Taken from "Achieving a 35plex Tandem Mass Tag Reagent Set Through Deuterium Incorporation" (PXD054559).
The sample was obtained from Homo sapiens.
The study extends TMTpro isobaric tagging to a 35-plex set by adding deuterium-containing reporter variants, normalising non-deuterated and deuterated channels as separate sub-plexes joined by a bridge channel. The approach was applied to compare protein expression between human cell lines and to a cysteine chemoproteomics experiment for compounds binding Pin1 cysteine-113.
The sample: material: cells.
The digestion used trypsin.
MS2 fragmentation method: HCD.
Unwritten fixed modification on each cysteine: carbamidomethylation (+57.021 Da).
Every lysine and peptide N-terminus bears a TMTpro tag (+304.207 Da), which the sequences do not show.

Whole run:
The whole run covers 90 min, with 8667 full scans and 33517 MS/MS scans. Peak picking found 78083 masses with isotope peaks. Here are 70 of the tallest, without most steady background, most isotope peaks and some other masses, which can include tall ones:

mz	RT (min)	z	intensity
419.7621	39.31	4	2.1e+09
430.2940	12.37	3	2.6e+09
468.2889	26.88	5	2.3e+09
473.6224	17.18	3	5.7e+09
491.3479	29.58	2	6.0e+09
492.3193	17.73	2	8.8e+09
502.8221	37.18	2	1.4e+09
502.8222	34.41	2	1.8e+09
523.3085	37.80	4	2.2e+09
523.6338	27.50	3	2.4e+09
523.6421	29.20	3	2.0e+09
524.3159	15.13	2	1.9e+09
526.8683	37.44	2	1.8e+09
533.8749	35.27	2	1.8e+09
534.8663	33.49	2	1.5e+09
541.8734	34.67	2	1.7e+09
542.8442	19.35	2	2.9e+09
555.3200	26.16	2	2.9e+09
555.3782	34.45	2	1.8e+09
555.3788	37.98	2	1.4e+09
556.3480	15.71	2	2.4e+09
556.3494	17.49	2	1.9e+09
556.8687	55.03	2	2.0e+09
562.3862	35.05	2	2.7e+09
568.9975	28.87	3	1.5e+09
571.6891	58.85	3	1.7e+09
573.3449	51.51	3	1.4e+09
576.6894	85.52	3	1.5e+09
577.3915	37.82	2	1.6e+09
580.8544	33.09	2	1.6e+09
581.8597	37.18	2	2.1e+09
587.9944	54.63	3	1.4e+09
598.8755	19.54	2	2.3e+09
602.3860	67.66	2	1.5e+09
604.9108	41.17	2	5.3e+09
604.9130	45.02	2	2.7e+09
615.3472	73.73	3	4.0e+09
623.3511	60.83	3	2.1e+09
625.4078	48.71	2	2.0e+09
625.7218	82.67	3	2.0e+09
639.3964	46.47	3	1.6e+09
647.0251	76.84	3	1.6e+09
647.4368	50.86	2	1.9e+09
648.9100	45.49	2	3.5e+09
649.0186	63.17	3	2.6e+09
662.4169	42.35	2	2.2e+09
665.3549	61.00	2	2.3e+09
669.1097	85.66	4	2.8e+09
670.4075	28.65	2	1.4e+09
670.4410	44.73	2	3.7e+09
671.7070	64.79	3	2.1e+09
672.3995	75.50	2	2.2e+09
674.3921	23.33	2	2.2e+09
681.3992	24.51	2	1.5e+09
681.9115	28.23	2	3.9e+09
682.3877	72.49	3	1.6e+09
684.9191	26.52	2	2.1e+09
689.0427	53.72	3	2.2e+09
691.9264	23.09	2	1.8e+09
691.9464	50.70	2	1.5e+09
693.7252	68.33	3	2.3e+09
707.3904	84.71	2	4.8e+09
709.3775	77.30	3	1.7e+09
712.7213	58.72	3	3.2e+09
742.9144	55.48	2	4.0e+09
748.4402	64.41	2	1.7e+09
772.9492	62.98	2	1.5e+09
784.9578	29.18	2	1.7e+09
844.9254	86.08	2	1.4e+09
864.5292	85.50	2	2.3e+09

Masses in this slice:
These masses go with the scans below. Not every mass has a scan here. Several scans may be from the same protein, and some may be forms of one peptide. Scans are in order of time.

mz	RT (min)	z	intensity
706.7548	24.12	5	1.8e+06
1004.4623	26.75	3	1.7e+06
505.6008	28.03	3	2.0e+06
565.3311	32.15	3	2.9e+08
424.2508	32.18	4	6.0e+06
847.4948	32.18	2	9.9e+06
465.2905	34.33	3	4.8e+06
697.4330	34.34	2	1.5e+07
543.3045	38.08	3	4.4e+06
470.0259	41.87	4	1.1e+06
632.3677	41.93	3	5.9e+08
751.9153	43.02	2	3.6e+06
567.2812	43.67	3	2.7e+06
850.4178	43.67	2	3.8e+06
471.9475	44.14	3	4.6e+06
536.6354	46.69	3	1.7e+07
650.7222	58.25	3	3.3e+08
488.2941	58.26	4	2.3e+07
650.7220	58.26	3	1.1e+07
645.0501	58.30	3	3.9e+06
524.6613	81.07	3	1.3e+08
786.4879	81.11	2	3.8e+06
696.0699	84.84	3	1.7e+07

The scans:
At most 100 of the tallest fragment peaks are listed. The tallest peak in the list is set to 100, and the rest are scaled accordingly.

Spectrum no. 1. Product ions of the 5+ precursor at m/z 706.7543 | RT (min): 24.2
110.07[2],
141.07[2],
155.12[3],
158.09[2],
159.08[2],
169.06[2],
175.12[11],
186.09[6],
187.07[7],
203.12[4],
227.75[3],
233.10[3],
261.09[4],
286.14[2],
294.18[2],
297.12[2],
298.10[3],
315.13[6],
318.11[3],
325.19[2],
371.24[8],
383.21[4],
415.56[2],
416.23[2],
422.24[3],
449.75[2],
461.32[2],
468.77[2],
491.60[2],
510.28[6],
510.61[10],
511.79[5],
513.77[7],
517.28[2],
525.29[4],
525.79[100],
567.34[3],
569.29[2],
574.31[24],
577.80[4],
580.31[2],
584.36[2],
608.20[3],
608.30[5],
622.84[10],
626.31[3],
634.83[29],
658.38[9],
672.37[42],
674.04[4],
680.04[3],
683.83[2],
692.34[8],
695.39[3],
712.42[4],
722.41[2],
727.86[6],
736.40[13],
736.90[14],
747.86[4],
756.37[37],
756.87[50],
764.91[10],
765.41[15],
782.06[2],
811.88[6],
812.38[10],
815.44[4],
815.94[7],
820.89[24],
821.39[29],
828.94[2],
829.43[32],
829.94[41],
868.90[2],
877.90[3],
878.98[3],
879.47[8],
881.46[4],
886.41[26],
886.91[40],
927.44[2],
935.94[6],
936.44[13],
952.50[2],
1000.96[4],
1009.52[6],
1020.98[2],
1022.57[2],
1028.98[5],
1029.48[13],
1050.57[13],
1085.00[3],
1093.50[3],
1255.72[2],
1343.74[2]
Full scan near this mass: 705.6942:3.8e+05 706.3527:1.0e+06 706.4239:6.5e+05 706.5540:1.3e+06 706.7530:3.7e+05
Possible identities: {"RPQYSNPPVQGEVMEGADNQGAGEQGRPVR at M+2": "99%"}
Assignments: y1-NH3 at 158.09 | internal-GE-CO at 159.08 | internal-GE-H2O at 169.06 | y1 at 175.12 | internal-QG at 186.09 | internal-GE at 187.07 | internal-ME-CO at 233.10 | internal-ME at 261.09 | internal-GEV at 286.14 | internal-PPV at 294.18 | internal-QGE-H2O at 297.12 | internal-QGE at 315.13 | internal-MEG at 318.11 | internal-PVQ at 325.19 | y3 at 371.24 | internal-PPVQ at 422.24 | y8 2+ at 449.75 | b1 at 461.32 | b5 2+ at 468.77 | y10 2+ at 513.77 | b6-NH3 2+ at 517.28 | b6 2+ at 525.79 | y5-NH3 at 567.34 | y11-NH3 2+ at 569.29 | b7 2+ at 574.31 | y11 2+ at 577.80 | y5 at 584.36 | internal-PPVQGE at 608.30 | b8 2+ at 622.84 | y12-NH3 2+ at 626.31 | y12 2+ at 634.83 | b9 2+ at 672.37 | y13-NH3 2+ at 683.83 | y13 2+ at 692.34 | y6-NH3 at 695.39 | y6 at 712.42 | y14 2+ at 727.86 | b10 2+ at 736.40 | b10 2+ M+1 at 736.90 | y15-NH3 2+ at 747.86 | y15 2+ at 756.37 | y15 2+ M+1 at 756.87 | b11 2+ at 764.91 | b11 2+ M+1 at 765.41 | y16-H2O 2+ at 811.88 | y16-NH3 2+ at 812.38 | y16 2+ at 820.89 | y16 2+ M+1 at 821.39 | b12 2+ at 829.43 | b12 2+ M+1 at 829.94 | y17-NH3 2+ at 877.90 | y8-NH3 at 881.46 | y17 2+ at 886.41 | y17 2+ M+1 at 886.91 | y18-NH3 2+ at 927.44 | y18 2+ at 935.94 | y18 2+ M+1 at 936.44 | y9-NH3 at 952.50 | y10-NH3 at 1009.52 | a6 at 1022.57 | y20 2+ at 1028.98 | y20 2+ M+1 at 1029.48 | b6 at 1050.57 | b9 at 1343.74

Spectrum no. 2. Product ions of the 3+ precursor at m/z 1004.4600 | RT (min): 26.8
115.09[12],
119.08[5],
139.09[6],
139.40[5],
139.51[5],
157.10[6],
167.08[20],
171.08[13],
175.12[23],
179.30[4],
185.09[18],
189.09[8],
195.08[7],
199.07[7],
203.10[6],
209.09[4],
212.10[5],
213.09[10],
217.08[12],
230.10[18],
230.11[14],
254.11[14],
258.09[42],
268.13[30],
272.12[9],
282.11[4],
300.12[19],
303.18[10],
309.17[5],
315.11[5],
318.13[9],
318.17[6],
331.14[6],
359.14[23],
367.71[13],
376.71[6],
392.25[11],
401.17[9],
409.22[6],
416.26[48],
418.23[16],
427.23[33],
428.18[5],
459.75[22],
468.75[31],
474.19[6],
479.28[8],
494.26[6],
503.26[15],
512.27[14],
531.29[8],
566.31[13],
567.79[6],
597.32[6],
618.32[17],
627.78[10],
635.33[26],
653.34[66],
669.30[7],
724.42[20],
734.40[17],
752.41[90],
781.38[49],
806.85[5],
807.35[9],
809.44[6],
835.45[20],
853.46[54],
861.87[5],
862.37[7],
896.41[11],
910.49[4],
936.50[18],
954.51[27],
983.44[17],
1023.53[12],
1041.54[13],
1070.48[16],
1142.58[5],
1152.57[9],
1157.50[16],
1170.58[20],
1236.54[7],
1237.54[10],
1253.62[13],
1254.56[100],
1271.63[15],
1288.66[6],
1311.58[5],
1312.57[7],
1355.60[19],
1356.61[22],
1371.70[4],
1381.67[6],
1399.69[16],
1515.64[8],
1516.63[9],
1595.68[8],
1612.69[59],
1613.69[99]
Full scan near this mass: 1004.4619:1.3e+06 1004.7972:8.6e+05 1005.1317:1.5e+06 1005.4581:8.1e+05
Possible identities: {"SSSSVTTSETQPCTPSSSDYSDLQR": "99%"}
Assignments: internal-PS-CO at 157.10 | internal-PS-H2O at 167.08 | internal-TS-H2O at 171.08 | y1 at 175.12 | internal-PS at 185.09 | internal-TS at 189.09 | internal-SE-H2O at 199.07 | internal-TT at 203.10 | internal-TQ-H2O at 212.10 | internal-SE at 217.08 | internal-PC-CO at 230.10 | internal-TQ at 230.11 | internal-PSS-H2O at 254.11 | internal-PC at 258.09 | internal-PSS at 272.12 | internal-TSE-H2O at 300.12 | y2 at 303.18 | internal-TSE at 318.13 | internal-PCT at 359.14 | b1 at 392.25 | y3 at 416.26 | internal-PSSSD at 474.19 | b2 at 479.28 | y4 at 531.29 | b3 at 566.31 | y5 at 618.32 | y11 2+ at 627.78 | b4-H2O at 635.33 | b4 at 653.34 | y12-H2O 2+ at 669.30 | a5 at 724.42 | b5-H2O at 734.40 | b5 at 752.41 | y6 at 781.38 | y14 2+ at 806.85 | b6-H2O at 835.45 | b6 at 853.46 | y15-H2O 2+ at 861.87 | y15-NH3 2+ at 862.37 | y7 at 896.41 | b7-H2O at 936.50 | b7 at 954.51 | y8 at 983.44 | b8-H2O at 1023.53 | b8 at 1041.54 | y9 at 1070.48 | a9 at 1142.58 | b9-H2O at 1152.57 | y10 at 1157.50 | b9 at 1170.58 | y11-H2O at 1236.54 | y11-NH3 at 1237.54 | b10-H2O at 1253.62 | y11 at 1254.56 | b10 at 1271.63 | y12 at 1355.60 | y12 M+1 at 1356.61 | a11 at 1371.70 | b11-H2O at 1381.67 | b11 at 1399.69 | y13 at 1515.64 | y14-NH3 at 1595.68 | y14 at 1612.69 | y14 M+1 at 1613.69

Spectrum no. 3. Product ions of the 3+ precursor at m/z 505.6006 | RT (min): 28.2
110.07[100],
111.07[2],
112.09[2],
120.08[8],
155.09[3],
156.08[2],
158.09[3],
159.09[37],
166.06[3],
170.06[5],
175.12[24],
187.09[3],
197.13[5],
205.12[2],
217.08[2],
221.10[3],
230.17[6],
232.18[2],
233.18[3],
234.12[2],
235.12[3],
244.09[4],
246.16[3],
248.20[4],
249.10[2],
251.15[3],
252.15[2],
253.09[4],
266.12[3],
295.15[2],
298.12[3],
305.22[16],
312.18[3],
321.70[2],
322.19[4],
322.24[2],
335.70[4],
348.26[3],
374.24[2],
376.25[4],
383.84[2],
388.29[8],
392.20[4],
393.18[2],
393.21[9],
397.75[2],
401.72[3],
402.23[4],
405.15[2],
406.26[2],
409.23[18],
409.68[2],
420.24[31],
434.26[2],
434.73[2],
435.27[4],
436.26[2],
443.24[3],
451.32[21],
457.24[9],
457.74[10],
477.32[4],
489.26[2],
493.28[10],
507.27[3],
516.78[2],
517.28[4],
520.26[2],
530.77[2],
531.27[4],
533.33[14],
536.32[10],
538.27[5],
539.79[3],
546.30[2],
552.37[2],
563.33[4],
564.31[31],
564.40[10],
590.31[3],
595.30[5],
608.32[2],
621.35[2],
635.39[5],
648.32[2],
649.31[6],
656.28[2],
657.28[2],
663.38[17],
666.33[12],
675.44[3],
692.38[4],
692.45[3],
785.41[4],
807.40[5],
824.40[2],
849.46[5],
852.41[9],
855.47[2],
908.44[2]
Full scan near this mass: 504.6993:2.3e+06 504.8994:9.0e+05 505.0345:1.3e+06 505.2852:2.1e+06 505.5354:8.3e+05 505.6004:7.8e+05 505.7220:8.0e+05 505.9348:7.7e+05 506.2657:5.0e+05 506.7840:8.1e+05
Possible identities: {"MGAVWQEPHR": "99%"}
Assignments: imm H at 110.07 | imm R-NH3 at 112.09 | y1-NH3 at 158.09 | imm W at 159.09 | y1 at 175.12 | y3 2+ at 205.12 | internal-PH at 235.12 | y2-NH3 at 295.15 | cleaved tag at 305.22 | y2 at 312.18 | y3-NH3 at 392.20 | y3 at 409.23 | b1 at 436.26 | b2 at 493.28 | y4-H2O at 520.26 | a3 at 536.32 | y4 at 538.27 | b3-H2O at 546.30 | b3 at 564.31 | a4 at 635.39 | y5-H2O at 648.32 | y5-NH3 at 649.31 | b4 at 663.38 | y5 at 666.33 | b5 at 849.46 | y6 at 852.41

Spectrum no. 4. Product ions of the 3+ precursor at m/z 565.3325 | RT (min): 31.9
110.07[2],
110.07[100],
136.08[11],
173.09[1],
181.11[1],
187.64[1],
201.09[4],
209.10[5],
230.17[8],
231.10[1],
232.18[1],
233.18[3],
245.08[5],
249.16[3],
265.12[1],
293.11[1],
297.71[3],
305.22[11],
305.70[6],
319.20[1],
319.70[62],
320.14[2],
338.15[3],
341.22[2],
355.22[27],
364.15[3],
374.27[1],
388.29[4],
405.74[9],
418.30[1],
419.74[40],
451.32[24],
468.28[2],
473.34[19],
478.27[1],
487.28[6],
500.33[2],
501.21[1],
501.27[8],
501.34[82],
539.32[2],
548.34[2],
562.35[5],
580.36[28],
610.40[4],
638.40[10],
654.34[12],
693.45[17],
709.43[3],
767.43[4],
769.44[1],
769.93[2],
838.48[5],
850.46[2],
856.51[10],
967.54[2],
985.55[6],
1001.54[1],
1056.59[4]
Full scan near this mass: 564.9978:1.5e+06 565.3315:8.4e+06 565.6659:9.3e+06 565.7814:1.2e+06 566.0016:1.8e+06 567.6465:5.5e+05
Possible identities: {"PVHAEYLEK": "99%"}
Assignments: imm H at 110.07 | imm Y at 136.08 | internal-AE-CO at 173.09 | internal-HA-CO at 181.11 | internal-AE at 201.09 | internal-HA at 209.10 | internal-EY-CO at 265.12 | internal-EY at 293.11 | cleaved tag at 305.22 | b3 2+ at 319.70 | internal-HAE-H2O at 320.14 | internal-HAE at 338.15 | b4 2+ at 355.22 | internal-AEY at 364.15 | a1 at 374.27 | b5 2+ at 419.74 | y1 at 451.32 | a2 at 473.34 | internal-HAEY at 501.21 | b6 2+ at 501.27 | b2 at 501.34 | y2-H2O at 562.35 | y2 at 580.36 | a3 at 610.40 | b3 at 638.40 | y3 at 693.45 | b4 at 709.43 | b5 at 838.48 | y4 at 856.51 | y5-H2O at 967.54 | y5 at 985.55 | b6 at 1001.54 | y6 at 1056.59

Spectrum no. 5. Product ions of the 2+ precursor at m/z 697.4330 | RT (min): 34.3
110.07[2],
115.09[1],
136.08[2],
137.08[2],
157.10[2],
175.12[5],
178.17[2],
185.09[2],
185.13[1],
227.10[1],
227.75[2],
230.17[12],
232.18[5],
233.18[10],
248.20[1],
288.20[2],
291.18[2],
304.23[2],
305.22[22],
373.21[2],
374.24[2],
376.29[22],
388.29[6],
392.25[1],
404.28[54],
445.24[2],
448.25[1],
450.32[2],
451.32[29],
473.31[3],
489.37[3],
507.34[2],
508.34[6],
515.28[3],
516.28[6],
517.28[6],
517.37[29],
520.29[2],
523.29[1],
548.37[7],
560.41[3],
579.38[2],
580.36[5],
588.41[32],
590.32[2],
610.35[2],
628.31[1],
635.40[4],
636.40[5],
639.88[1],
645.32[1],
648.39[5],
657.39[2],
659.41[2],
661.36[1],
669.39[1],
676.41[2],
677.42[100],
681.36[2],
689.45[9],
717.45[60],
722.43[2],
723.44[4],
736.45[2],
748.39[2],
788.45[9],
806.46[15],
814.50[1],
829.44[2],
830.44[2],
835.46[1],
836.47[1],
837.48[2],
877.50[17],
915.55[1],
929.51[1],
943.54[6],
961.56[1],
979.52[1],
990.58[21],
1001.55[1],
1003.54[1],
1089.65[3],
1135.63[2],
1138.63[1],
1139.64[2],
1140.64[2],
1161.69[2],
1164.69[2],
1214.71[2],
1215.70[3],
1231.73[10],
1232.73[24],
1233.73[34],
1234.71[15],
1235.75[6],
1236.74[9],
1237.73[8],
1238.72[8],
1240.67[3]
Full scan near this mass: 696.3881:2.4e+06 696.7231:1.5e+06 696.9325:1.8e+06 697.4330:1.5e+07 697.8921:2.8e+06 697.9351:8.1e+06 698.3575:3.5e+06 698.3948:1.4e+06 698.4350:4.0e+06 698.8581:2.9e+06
Possible identities: {"VLAEPEK": "99%"}
Assignments: internal-LA at 185.13 | internal-EP at 227.10 | cleaved tag at 305.22 | a1 at 376.29 | b1 at 404.28 | y1 at 451.32 | a2 at 489.37 | b2 at 517.37 | a3 at 560.41 | y2 at 580.36 | b3 at 588.41 | y3-H2O at 659.41 | y3 at 677.42 | a4 at 689.45 | b4 at 717.45 | y4-H2O at 788.45 | y4 at 806.46 | b5 at 814.50 | y5 at 877.50 | a6 at 915.55 | b6 at 943.54 | y6 at 990.58

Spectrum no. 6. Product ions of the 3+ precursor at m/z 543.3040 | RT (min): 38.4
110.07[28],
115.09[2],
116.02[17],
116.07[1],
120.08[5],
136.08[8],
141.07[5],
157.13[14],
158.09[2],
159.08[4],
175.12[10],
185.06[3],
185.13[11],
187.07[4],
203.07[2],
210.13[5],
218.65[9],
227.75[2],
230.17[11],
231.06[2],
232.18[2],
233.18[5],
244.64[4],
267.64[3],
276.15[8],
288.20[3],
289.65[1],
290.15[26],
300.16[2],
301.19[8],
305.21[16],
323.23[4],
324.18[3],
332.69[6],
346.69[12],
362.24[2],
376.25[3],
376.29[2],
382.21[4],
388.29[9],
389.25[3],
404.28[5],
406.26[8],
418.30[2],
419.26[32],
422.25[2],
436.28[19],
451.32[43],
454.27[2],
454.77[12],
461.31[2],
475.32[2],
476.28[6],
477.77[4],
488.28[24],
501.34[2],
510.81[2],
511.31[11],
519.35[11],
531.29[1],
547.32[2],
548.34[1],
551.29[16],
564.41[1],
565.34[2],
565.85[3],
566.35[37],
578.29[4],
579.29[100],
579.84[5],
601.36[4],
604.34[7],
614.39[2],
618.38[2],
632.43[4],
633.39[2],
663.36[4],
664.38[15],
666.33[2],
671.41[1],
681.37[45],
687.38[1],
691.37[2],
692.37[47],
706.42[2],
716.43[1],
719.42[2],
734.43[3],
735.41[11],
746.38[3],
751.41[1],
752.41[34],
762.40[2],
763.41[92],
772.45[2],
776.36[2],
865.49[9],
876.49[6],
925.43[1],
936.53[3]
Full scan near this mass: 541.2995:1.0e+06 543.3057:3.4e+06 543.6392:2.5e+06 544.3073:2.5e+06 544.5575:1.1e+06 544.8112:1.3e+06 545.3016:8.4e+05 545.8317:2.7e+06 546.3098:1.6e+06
Possible identities: {"NCLALADDK": "99%"}
Assignments: internal-LA-CO at 157.13 | internal-AD-CO at 159.08 | internal-LA at 185.13 | internal-AD at 187.07 | internal-DD-CO at 203.07 | internal-DD at 231.06 | internal-LAD at 300.16 | cleaved tag at 305.21 | b1 at 419.26 | y1 at 451.32 | y2-H2O at 548.34 | a2 at 551.29 | y2 at 566.35 | b2 at 579.29 | y3-H2O at 663.36 | a3 at 664.38 | y3 at 681.37 | b3 at 692.37 | a4 at 735.41 | b4-NH3 at 746.38 | y4 at 752.41 | b4 at 763.41 | y5 at 865.49 | b5 at 876.49 | y6 at 936.53

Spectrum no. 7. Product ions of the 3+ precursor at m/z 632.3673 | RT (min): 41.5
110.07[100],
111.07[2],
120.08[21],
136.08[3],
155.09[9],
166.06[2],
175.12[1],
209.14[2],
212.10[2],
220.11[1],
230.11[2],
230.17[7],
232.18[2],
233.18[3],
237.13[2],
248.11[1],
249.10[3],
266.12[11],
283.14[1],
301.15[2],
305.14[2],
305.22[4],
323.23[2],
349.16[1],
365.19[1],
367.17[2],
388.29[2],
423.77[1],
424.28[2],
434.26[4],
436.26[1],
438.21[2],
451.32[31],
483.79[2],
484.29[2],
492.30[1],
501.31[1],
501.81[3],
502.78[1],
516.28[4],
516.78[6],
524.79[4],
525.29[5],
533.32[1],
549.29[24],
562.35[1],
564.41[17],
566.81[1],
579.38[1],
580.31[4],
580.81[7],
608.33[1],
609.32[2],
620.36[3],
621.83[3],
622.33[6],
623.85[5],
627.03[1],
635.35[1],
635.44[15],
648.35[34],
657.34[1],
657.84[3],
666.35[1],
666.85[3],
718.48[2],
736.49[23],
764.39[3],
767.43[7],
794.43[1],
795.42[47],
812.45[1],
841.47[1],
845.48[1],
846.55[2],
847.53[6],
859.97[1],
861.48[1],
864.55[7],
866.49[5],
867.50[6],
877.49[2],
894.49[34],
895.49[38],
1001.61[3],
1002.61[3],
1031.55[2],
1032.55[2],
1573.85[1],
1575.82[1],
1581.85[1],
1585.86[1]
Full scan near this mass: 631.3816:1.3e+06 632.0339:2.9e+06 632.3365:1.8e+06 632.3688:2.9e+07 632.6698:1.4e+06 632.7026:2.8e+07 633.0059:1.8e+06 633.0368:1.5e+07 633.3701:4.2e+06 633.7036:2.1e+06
Possible identities: {"EDVFVHQTAIK": "99%"}
Assignments: imm H at 110.07 | imm F at 120.08 | internal-VH-CO at 209.14 | internal-QT-H2O at 212.10 | internal-QT at 230.11 | internal-VH at 237.13 | internal-HQ at 266.12 | internal-QTA-H2O at 283.14 | internal-QTA at 301.15 | cleaved tag at 305.22 | internal-HQT-H2O at 349.16 | internal-VHQ at 365.19 | internal-HQT at 367.17 | y5-H2O 2+ at 423.77 | b1 at 434.26 | internal-HQTA at 438.21 | y1 at 451.32 | y6-H2O 2+ at 492.30 | y6 2+ at 501.31 | b6 2+ at 516.28 | b2 at 549.29 | y2 at 564.41 | b7 2+ at 580.31 | a3 at 620.36 | b8-H2O 2+ at 621.83 | y3 at 635.44 | b3 at 648.35 | b9-H2O 2+ at 657.34 | b9 2+ at 666.35 | y4-H2O at 718.48 | y4 at 736.49 | a4 at 767.43 | b4 at 795.42 | y5-NH3 at 847.53 | y5 at 864.55 | a5 at 866.49 | b5 at 894.49 | b5 M+1 at 895.49 | y6 at 1001.61 | y6 M+1 at 1002.61 | b6 at 1031.55 | b6 M+1 at 1032.55

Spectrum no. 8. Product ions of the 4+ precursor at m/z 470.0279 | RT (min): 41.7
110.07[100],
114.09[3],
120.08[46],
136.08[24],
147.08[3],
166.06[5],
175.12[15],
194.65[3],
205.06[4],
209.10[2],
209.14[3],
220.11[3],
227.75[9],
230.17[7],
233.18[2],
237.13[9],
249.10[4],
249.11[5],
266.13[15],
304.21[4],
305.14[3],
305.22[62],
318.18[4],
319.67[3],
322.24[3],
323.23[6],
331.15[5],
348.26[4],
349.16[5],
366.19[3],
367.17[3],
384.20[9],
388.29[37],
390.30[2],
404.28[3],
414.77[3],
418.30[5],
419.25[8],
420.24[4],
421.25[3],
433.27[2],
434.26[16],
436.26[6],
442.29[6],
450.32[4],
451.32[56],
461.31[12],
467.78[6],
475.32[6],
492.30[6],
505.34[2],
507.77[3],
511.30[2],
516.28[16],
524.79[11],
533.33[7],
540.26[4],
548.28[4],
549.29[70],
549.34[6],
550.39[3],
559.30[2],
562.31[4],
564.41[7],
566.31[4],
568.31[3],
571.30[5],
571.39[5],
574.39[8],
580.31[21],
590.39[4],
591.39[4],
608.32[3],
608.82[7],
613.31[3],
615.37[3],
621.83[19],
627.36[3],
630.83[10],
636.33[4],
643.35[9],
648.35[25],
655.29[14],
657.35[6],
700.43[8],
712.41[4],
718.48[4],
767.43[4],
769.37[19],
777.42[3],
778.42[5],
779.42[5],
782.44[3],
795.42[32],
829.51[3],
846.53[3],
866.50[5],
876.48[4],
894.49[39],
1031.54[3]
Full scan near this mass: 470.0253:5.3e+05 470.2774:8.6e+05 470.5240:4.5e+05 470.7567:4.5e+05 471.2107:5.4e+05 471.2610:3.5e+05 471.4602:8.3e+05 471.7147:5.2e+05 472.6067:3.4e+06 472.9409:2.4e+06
Compared with scan 7, this peptide measures about 18.00 Da lighter. The peaks in common include scan 7's b3, b4, b5, b6, b6 2+, b7 2+, y1 and y2. Moved by the same mass, divided by the ion's charge: scan 7's b9 2+ to 657.35, y4 to 718.48, y5 to 846.53, y6 2+ to 492.30.
Possible identities: {"EDVFVHQT(-h2o)AIK": "90%"}
Assignments: imm H at 110.07 | imm F at 120.08 | internal-VH-CO at 209.14 | internal-VH at 237.13 | internal-HQ at 266.13 | cleaved tag at 305.22 | internal-HQT(-h2o)-H2O at 331.15 | internal-HQT(-h2o) at 349.16 | internal-FVH at 384.20 | y5-H2O 2+ at 414.77 | b1 at 434.26 | y1 at 451.32 | y6 2+ at 492.30 | b6 2+ at 516.28 | y7-NH3 2+ at 533.33 | b2 at 549.29 | y2 at 564.41 | b7-H2O 2+ at 571.30 | b7 2+ at 580.31 | b8-NH3 2+ at 613.31 | y8 2+ at 615.37 | b8 2+ at 621.83 | b3 at 648.35 | b9 2+ at 657.35 | y4 at 718.48 | a4 at 767.43 | b4-H2O at 777.42 | b4 at 795.42 | y5-NH3 at 829.51 | y5 at 846.53 | a5 at 866.50 | b5-H2O at 876.48 | b5 at 894.49 | b6 at 1031.54

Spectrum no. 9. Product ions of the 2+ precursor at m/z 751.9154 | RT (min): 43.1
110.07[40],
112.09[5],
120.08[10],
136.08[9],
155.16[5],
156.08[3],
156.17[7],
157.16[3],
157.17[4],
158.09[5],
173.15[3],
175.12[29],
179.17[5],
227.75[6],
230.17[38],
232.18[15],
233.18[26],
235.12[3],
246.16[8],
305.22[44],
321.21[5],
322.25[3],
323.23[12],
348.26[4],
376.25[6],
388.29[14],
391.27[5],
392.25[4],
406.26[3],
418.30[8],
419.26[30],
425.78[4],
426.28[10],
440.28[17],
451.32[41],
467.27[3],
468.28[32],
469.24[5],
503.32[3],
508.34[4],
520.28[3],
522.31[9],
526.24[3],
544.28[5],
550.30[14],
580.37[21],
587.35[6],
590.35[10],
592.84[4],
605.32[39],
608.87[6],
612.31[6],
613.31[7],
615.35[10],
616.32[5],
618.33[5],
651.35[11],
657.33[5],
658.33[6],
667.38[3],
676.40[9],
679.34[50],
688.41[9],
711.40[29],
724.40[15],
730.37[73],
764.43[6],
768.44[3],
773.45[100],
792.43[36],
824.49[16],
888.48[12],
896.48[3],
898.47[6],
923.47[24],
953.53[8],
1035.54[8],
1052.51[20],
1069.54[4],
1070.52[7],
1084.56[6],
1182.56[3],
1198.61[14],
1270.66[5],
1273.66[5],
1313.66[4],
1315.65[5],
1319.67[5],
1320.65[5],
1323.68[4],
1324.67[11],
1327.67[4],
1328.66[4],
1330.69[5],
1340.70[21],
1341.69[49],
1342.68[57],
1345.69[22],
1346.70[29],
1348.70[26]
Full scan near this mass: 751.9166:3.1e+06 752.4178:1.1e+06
Possible identities: {"NMELMEK": "99%"}
Assignments: cleaved tag at 305.22 | a1 at 391.27 | b1 at 419.26 | y1 at 451.32 | a2 at 522.31 | b2 at 550.30 | y2 at 580.37 | a3 at 651.35 | b3 at 679.34 | y3 at 711.40 | a4 at 764.43 | b4 at 792.43 | y4 at 824.49 | b5 at 923.47 | y5 at 953.53 | b6 at 1052.51 | y6 at 1084.56

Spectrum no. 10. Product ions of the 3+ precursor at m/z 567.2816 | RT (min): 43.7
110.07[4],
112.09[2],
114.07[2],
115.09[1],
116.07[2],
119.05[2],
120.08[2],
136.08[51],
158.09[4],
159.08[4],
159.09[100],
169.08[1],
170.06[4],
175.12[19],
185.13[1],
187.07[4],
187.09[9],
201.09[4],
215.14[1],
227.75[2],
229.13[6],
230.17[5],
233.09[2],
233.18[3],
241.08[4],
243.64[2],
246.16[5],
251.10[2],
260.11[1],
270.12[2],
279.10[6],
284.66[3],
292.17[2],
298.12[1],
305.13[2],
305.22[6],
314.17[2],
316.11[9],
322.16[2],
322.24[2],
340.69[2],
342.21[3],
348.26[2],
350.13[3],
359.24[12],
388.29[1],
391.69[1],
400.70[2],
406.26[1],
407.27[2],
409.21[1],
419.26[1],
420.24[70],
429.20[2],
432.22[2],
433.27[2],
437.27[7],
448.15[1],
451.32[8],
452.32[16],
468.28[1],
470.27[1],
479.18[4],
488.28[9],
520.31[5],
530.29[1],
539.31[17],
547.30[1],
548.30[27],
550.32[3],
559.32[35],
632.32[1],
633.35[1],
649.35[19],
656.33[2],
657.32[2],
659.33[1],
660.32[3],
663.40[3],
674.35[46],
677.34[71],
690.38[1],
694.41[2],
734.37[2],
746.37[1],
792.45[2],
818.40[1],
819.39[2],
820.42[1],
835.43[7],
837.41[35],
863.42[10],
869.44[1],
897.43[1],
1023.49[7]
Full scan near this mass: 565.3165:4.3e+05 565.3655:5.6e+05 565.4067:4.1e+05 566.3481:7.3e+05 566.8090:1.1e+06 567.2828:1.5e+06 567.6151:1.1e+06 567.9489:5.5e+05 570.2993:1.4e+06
Possible identities: {"DQEWYDAEIAR": "99%"}
Assignments: imm R-NH3 at 112.09 | imm Y at 136.08 | y1-NH3 at 158.09 | internal-DA-CO at 159.08 | imm W at 159.09 | y1 at 175.12 | internal-IA at 185.13 | internal-DA at 187.07 | internal-AE at 201.09 | y2-NH3 at 229.13 | y2 at 246.16 | internal-YD-CO at 251.10 | internal-YD at 279.10 | cleaved tag at 305.22 | internal-AEI at 314.17 | internal-DAE at 316.11 | y3-NH3 at 342.21 | internal-YDA at 350.13 | y3 at 359.24 | b1 at 420.24 | internal-DAEI at 429.20 | y4-H2O at 470.27 | internal-YDAE at 479.18 | y4 at 488.28 | a2 at 520.31 | b2-H2O at 530.29 | b2 at 548.30 | y5 at 559.32 | a3 at 649.35 | y6-H2O at 656.33 | y6-NH3 at 657.32 | b3-H2O at 659.33 | b3-NH3 at 660.32 | y6 at 674.35 | b3 at 677.34 | y7-H2O at 819.39 | a4 at 835.43 | y7 at 837.41 | b4 at 863.42 | y8 at 1023.49

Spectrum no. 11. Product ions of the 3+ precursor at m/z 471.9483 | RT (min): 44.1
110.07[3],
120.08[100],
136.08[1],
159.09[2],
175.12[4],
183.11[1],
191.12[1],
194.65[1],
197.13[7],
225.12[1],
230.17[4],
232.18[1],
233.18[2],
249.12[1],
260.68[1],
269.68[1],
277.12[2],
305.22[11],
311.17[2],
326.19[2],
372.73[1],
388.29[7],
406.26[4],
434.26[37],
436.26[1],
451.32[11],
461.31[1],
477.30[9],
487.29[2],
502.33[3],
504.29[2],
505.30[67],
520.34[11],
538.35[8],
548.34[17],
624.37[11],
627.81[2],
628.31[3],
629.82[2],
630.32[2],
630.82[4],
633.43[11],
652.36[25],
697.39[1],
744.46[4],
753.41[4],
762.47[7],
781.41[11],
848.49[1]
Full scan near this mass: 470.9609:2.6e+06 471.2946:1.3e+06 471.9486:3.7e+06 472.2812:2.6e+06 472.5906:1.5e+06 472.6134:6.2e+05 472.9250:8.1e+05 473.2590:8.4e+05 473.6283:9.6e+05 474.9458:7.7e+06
Possible identities: not identified

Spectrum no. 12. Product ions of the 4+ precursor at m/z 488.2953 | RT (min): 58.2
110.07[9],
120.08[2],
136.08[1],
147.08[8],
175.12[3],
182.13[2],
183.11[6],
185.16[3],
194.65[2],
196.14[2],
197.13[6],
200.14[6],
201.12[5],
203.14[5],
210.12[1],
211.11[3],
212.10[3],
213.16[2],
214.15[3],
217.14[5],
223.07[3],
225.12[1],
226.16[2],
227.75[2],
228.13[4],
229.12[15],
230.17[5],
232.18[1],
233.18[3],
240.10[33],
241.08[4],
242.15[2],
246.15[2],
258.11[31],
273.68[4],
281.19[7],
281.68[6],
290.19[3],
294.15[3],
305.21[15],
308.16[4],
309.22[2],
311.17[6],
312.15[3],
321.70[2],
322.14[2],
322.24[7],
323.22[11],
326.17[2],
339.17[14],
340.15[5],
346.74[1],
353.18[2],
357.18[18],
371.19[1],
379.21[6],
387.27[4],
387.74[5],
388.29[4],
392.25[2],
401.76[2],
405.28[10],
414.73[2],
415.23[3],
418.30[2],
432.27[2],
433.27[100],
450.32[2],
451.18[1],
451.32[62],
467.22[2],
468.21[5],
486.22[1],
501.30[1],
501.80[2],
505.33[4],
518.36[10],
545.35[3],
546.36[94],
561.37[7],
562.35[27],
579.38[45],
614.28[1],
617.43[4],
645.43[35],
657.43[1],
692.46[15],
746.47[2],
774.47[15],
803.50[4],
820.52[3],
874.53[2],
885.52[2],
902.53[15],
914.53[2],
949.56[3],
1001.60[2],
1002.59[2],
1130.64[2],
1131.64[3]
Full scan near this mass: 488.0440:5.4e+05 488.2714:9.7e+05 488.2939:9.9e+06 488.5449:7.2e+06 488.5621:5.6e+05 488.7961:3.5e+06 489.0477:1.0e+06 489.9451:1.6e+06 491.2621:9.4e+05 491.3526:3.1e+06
Possible identities: {"QLVEQVEQIQK": "99%"}
Assignments: internal-LV-CO at 185.16 | internal-QV-CO at 200.14 | internal-VE-CO at 201.12 | internal-VE-H2O at 211.11 | internal-LV at 213.16 | internal-QI-CO at 214.15 | y1 2+ at 226.16 | internal-QV at 228.13 | internal-VE at 229.12 | internal-EQ-H2O at 240.10 | internal-QI at 242.15 | internal-EQ at 258.11 | y2-NH3 2+ at 281.68 | y2 2+ at 290.19 | cleaved tag at 305.21 | internal-VEQ-H2O at 339.17 | y3 2+ at 346.74 | internal-EQI-H2O at 353.18 | internal-VEQ at 357.18 | internal-EQI at 371.19 | a1 at 405.28 | b1 at 433.27 | y1 at 451.32 | internal-EQVE at 486.22 | a2 at 518.36 | b2 at 546.36 | y2-H2O at 561.37 | y2-NH3 at 562.35 | y2 at 579.38 | a3 at 617.43 | b3 at 645.43 | y3 at 692.46 | a4 at 746.47 | b4 at 774.47 | y4-NH3 at 803.50 | y4 at 820.52 | a5 at 874.53 | b5 at 902.53 | y5 at 949.56 | b6 at 1001.60 | b7 at 1130.64

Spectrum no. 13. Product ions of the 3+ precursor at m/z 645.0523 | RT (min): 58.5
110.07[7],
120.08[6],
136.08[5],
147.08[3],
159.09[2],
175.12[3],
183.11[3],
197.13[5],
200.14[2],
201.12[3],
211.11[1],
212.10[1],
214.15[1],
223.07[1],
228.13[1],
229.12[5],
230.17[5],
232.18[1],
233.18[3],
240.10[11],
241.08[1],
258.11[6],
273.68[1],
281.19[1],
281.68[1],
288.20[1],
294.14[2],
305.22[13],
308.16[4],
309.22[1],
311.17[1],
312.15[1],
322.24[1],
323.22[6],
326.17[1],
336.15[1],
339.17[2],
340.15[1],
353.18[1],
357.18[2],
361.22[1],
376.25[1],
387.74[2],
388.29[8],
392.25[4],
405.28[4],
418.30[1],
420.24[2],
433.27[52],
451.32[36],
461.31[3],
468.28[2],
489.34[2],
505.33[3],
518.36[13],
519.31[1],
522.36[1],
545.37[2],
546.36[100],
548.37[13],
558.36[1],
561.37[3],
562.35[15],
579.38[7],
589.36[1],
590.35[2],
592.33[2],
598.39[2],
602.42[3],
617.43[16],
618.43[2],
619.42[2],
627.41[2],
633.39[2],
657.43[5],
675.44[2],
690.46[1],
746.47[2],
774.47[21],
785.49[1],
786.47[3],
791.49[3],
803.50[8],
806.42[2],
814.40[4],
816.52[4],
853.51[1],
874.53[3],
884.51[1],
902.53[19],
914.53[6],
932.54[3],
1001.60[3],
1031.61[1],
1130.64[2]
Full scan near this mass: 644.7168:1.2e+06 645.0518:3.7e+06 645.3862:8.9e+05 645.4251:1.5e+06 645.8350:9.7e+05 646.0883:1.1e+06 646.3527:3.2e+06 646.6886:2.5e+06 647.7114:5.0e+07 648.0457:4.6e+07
Possible identities: {"QLVEQVEQ(-nh3)IQK": "30%", "anything else": "70%"}
Assignments: internal-QV-CO at 200.14 | internal-VE-CO at 201.12 | internal-VE-H2O at 211.11 | internal-EQ(-nh3)-H2O at 223.07 | internal-QV at 228.13 | internal-VE at 229.12 | internal-EQ-H2O at 240.10 | internal-EQ(-nh3) at 241.08 | internal-EQ at 258.11 | y2-NH3 2+ at 281.68 | cleaved tag at 305.22 | internal-VEQ-H2O at 339.17 | internal-VEQ(-nh3) at 340.15 | internal-Q(-nh3)IQ at 353.18 | internal-VEQ at 357.18 | a1 at 405.28 | b1 at 433.27 | y1 at 451.32 | a2 at 518.36 | b2 at 546.36 | y2-H2O at 561.37 | y2-NH3 at 562.35 | y2 at 579.38 | a3 at 617.43 | b3-H2O at 627.41 | y3-NH3 at 675.44 | a4 at 746.47 | b4 at 774.47 | y4-H2O at 785.49 | y4-NH3 at 786.47 | y4 at 803.50 | a5 at 874.53 | b5-H2O at 884.51 | b5 at 902.53 | y5-H2O at 914.53 | y5 at 932.54 | b6 at 1001.60 | y6 at 1031.61 | b7 at 1130.64

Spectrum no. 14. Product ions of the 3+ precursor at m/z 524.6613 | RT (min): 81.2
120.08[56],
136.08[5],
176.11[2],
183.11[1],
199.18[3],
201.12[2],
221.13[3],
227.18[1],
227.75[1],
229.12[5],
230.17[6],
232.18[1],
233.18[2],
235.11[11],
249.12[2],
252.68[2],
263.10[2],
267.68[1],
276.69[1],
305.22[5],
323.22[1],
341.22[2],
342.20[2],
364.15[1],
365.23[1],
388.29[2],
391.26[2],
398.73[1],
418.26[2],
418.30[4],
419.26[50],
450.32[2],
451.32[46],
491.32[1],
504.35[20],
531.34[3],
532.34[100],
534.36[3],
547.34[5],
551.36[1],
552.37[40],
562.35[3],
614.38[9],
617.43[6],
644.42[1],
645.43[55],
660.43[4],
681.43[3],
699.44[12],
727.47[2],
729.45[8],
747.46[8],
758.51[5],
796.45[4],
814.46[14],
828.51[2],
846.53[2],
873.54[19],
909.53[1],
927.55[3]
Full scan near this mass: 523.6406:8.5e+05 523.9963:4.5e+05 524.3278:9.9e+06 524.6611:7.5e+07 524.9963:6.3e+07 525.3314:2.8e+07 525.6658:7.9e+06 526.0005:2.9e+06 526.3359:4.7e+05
Possible identities: {"NILIDFTK": "99%"}
Assignments: imm F at 120.08 | internal-IL-CO at 199.18 | internal-ID-CO at 201.12 | internal-FT-CO at 221.13 | internal-IL at 227.18 | internal-ID at 229.12 | internal-DF-CO at 235.11 | internal-FT at 249.12 | internal-DF at 263.10 | y2-H2O 2+ at 267.68 | y2 2+ at 276.69 | cleaved tag at 305.22 | y3-H2O 2+ at 341.22 | internal-LID at 342.20 | internal-DFT at 364.15 | a1 at 391.26 | y4-H2O 2+ at 398.73 | b1 at 419.26 | y1 at 451.32 | a2 at 504.35 | b2 at 532.34 | y2-H2O at 534.36 | y2 at 552.37 | a3 at 617.43 | b3 at 645.43 | y3-H2O at 681.43 | y3 at 699.44 | b4 at 758.51 | y4-H2O at 796.45 | y4 at 814.46 | b5 at 873.54 | y5-H2O at 909.53 | y5 at 927.55
Apparently also in the isolation window: LELSVLYK/3 at m/z 525.00, with b2 at 547.34 | y2 at 614.38 | b3 at 660.43 | y3 at 727.47 | b4 at 747.46 | b5 at 846.53

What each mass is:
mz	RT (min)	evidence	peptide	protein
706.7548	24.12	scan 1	RPQYSNPPVQGEVMEGADNQGAGEQGRPVR at M+2	YBX1
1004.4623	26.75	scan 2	SSSSVTTSETQPCTPSSSDYSDLQR	VASP
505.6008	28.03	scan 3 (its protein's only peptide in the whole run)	MGAVWQEPHR	ZNF324 (rests on one peptide)
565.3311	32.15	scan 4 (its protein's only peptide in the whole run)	PVHAEYLEK	NUDT10 (or a close relative) (rests on one peptide)
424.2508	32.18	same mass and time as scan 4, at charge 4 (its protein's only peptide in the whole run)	PVHAEYLEK	NUDT10 (or a close relative) (rests on one peptide)
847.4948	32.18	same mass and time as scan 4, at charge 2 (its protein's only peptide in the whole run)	PVHAEYLEK	NUDT10 (or a close relative) (rests on one peptide)
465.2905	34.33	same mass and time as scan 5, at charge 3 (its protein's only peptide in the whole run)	VLAEPEK	LRRC8E (rests on one peptide)
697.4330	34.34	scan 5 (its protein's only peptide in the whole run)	VLAEPEK	LRRC8E (rests on one peptide)
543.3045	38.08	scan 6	NCLALADDK	MACROH2A1
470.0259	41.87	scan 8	EDVFVHQT(-h2o)AIK	YBX1 (or a close relative)
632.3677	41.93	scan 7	EDVFVHQTAIK	YBX1 (or a close relative)
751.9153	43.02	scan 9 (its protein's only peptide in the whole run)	NMELMEK	PAAT (rests on one peptide)
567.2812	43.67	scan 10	DQEWYDAEIAR	CCDC50
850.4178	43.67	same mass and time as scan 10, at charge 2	DQEWYDAEIAR	CCDC50
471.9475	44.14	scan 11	unknown	-
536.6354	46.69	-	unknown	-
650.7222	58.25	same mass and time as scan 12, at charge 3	QLVEQVEQIQK	TMED9
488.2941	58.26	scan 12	QLVEQVEQIQK	TMED9
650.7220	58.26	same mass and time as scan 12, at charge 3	QLVEQVEQIQK	TMED9
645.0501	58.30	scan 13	QLVEQVEQ(-nh3)IQK (only a guess)	TMED9, if the peptide is right
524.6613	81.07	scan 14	NILIDFTK	HK1 (or a close relative)
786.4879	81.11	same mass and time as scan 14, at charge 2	NILIDFTK	HK1 (or a close relative)
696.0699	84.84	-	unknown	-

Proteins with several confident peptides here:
- Scans 1, 7 and 8: 2 peptides of Y-box-binding protein 1 (YBX1, P67809). These scans cover residues 82-92 and 205-234 of its 324 residues. 1 of the peptides could also come from a close relative.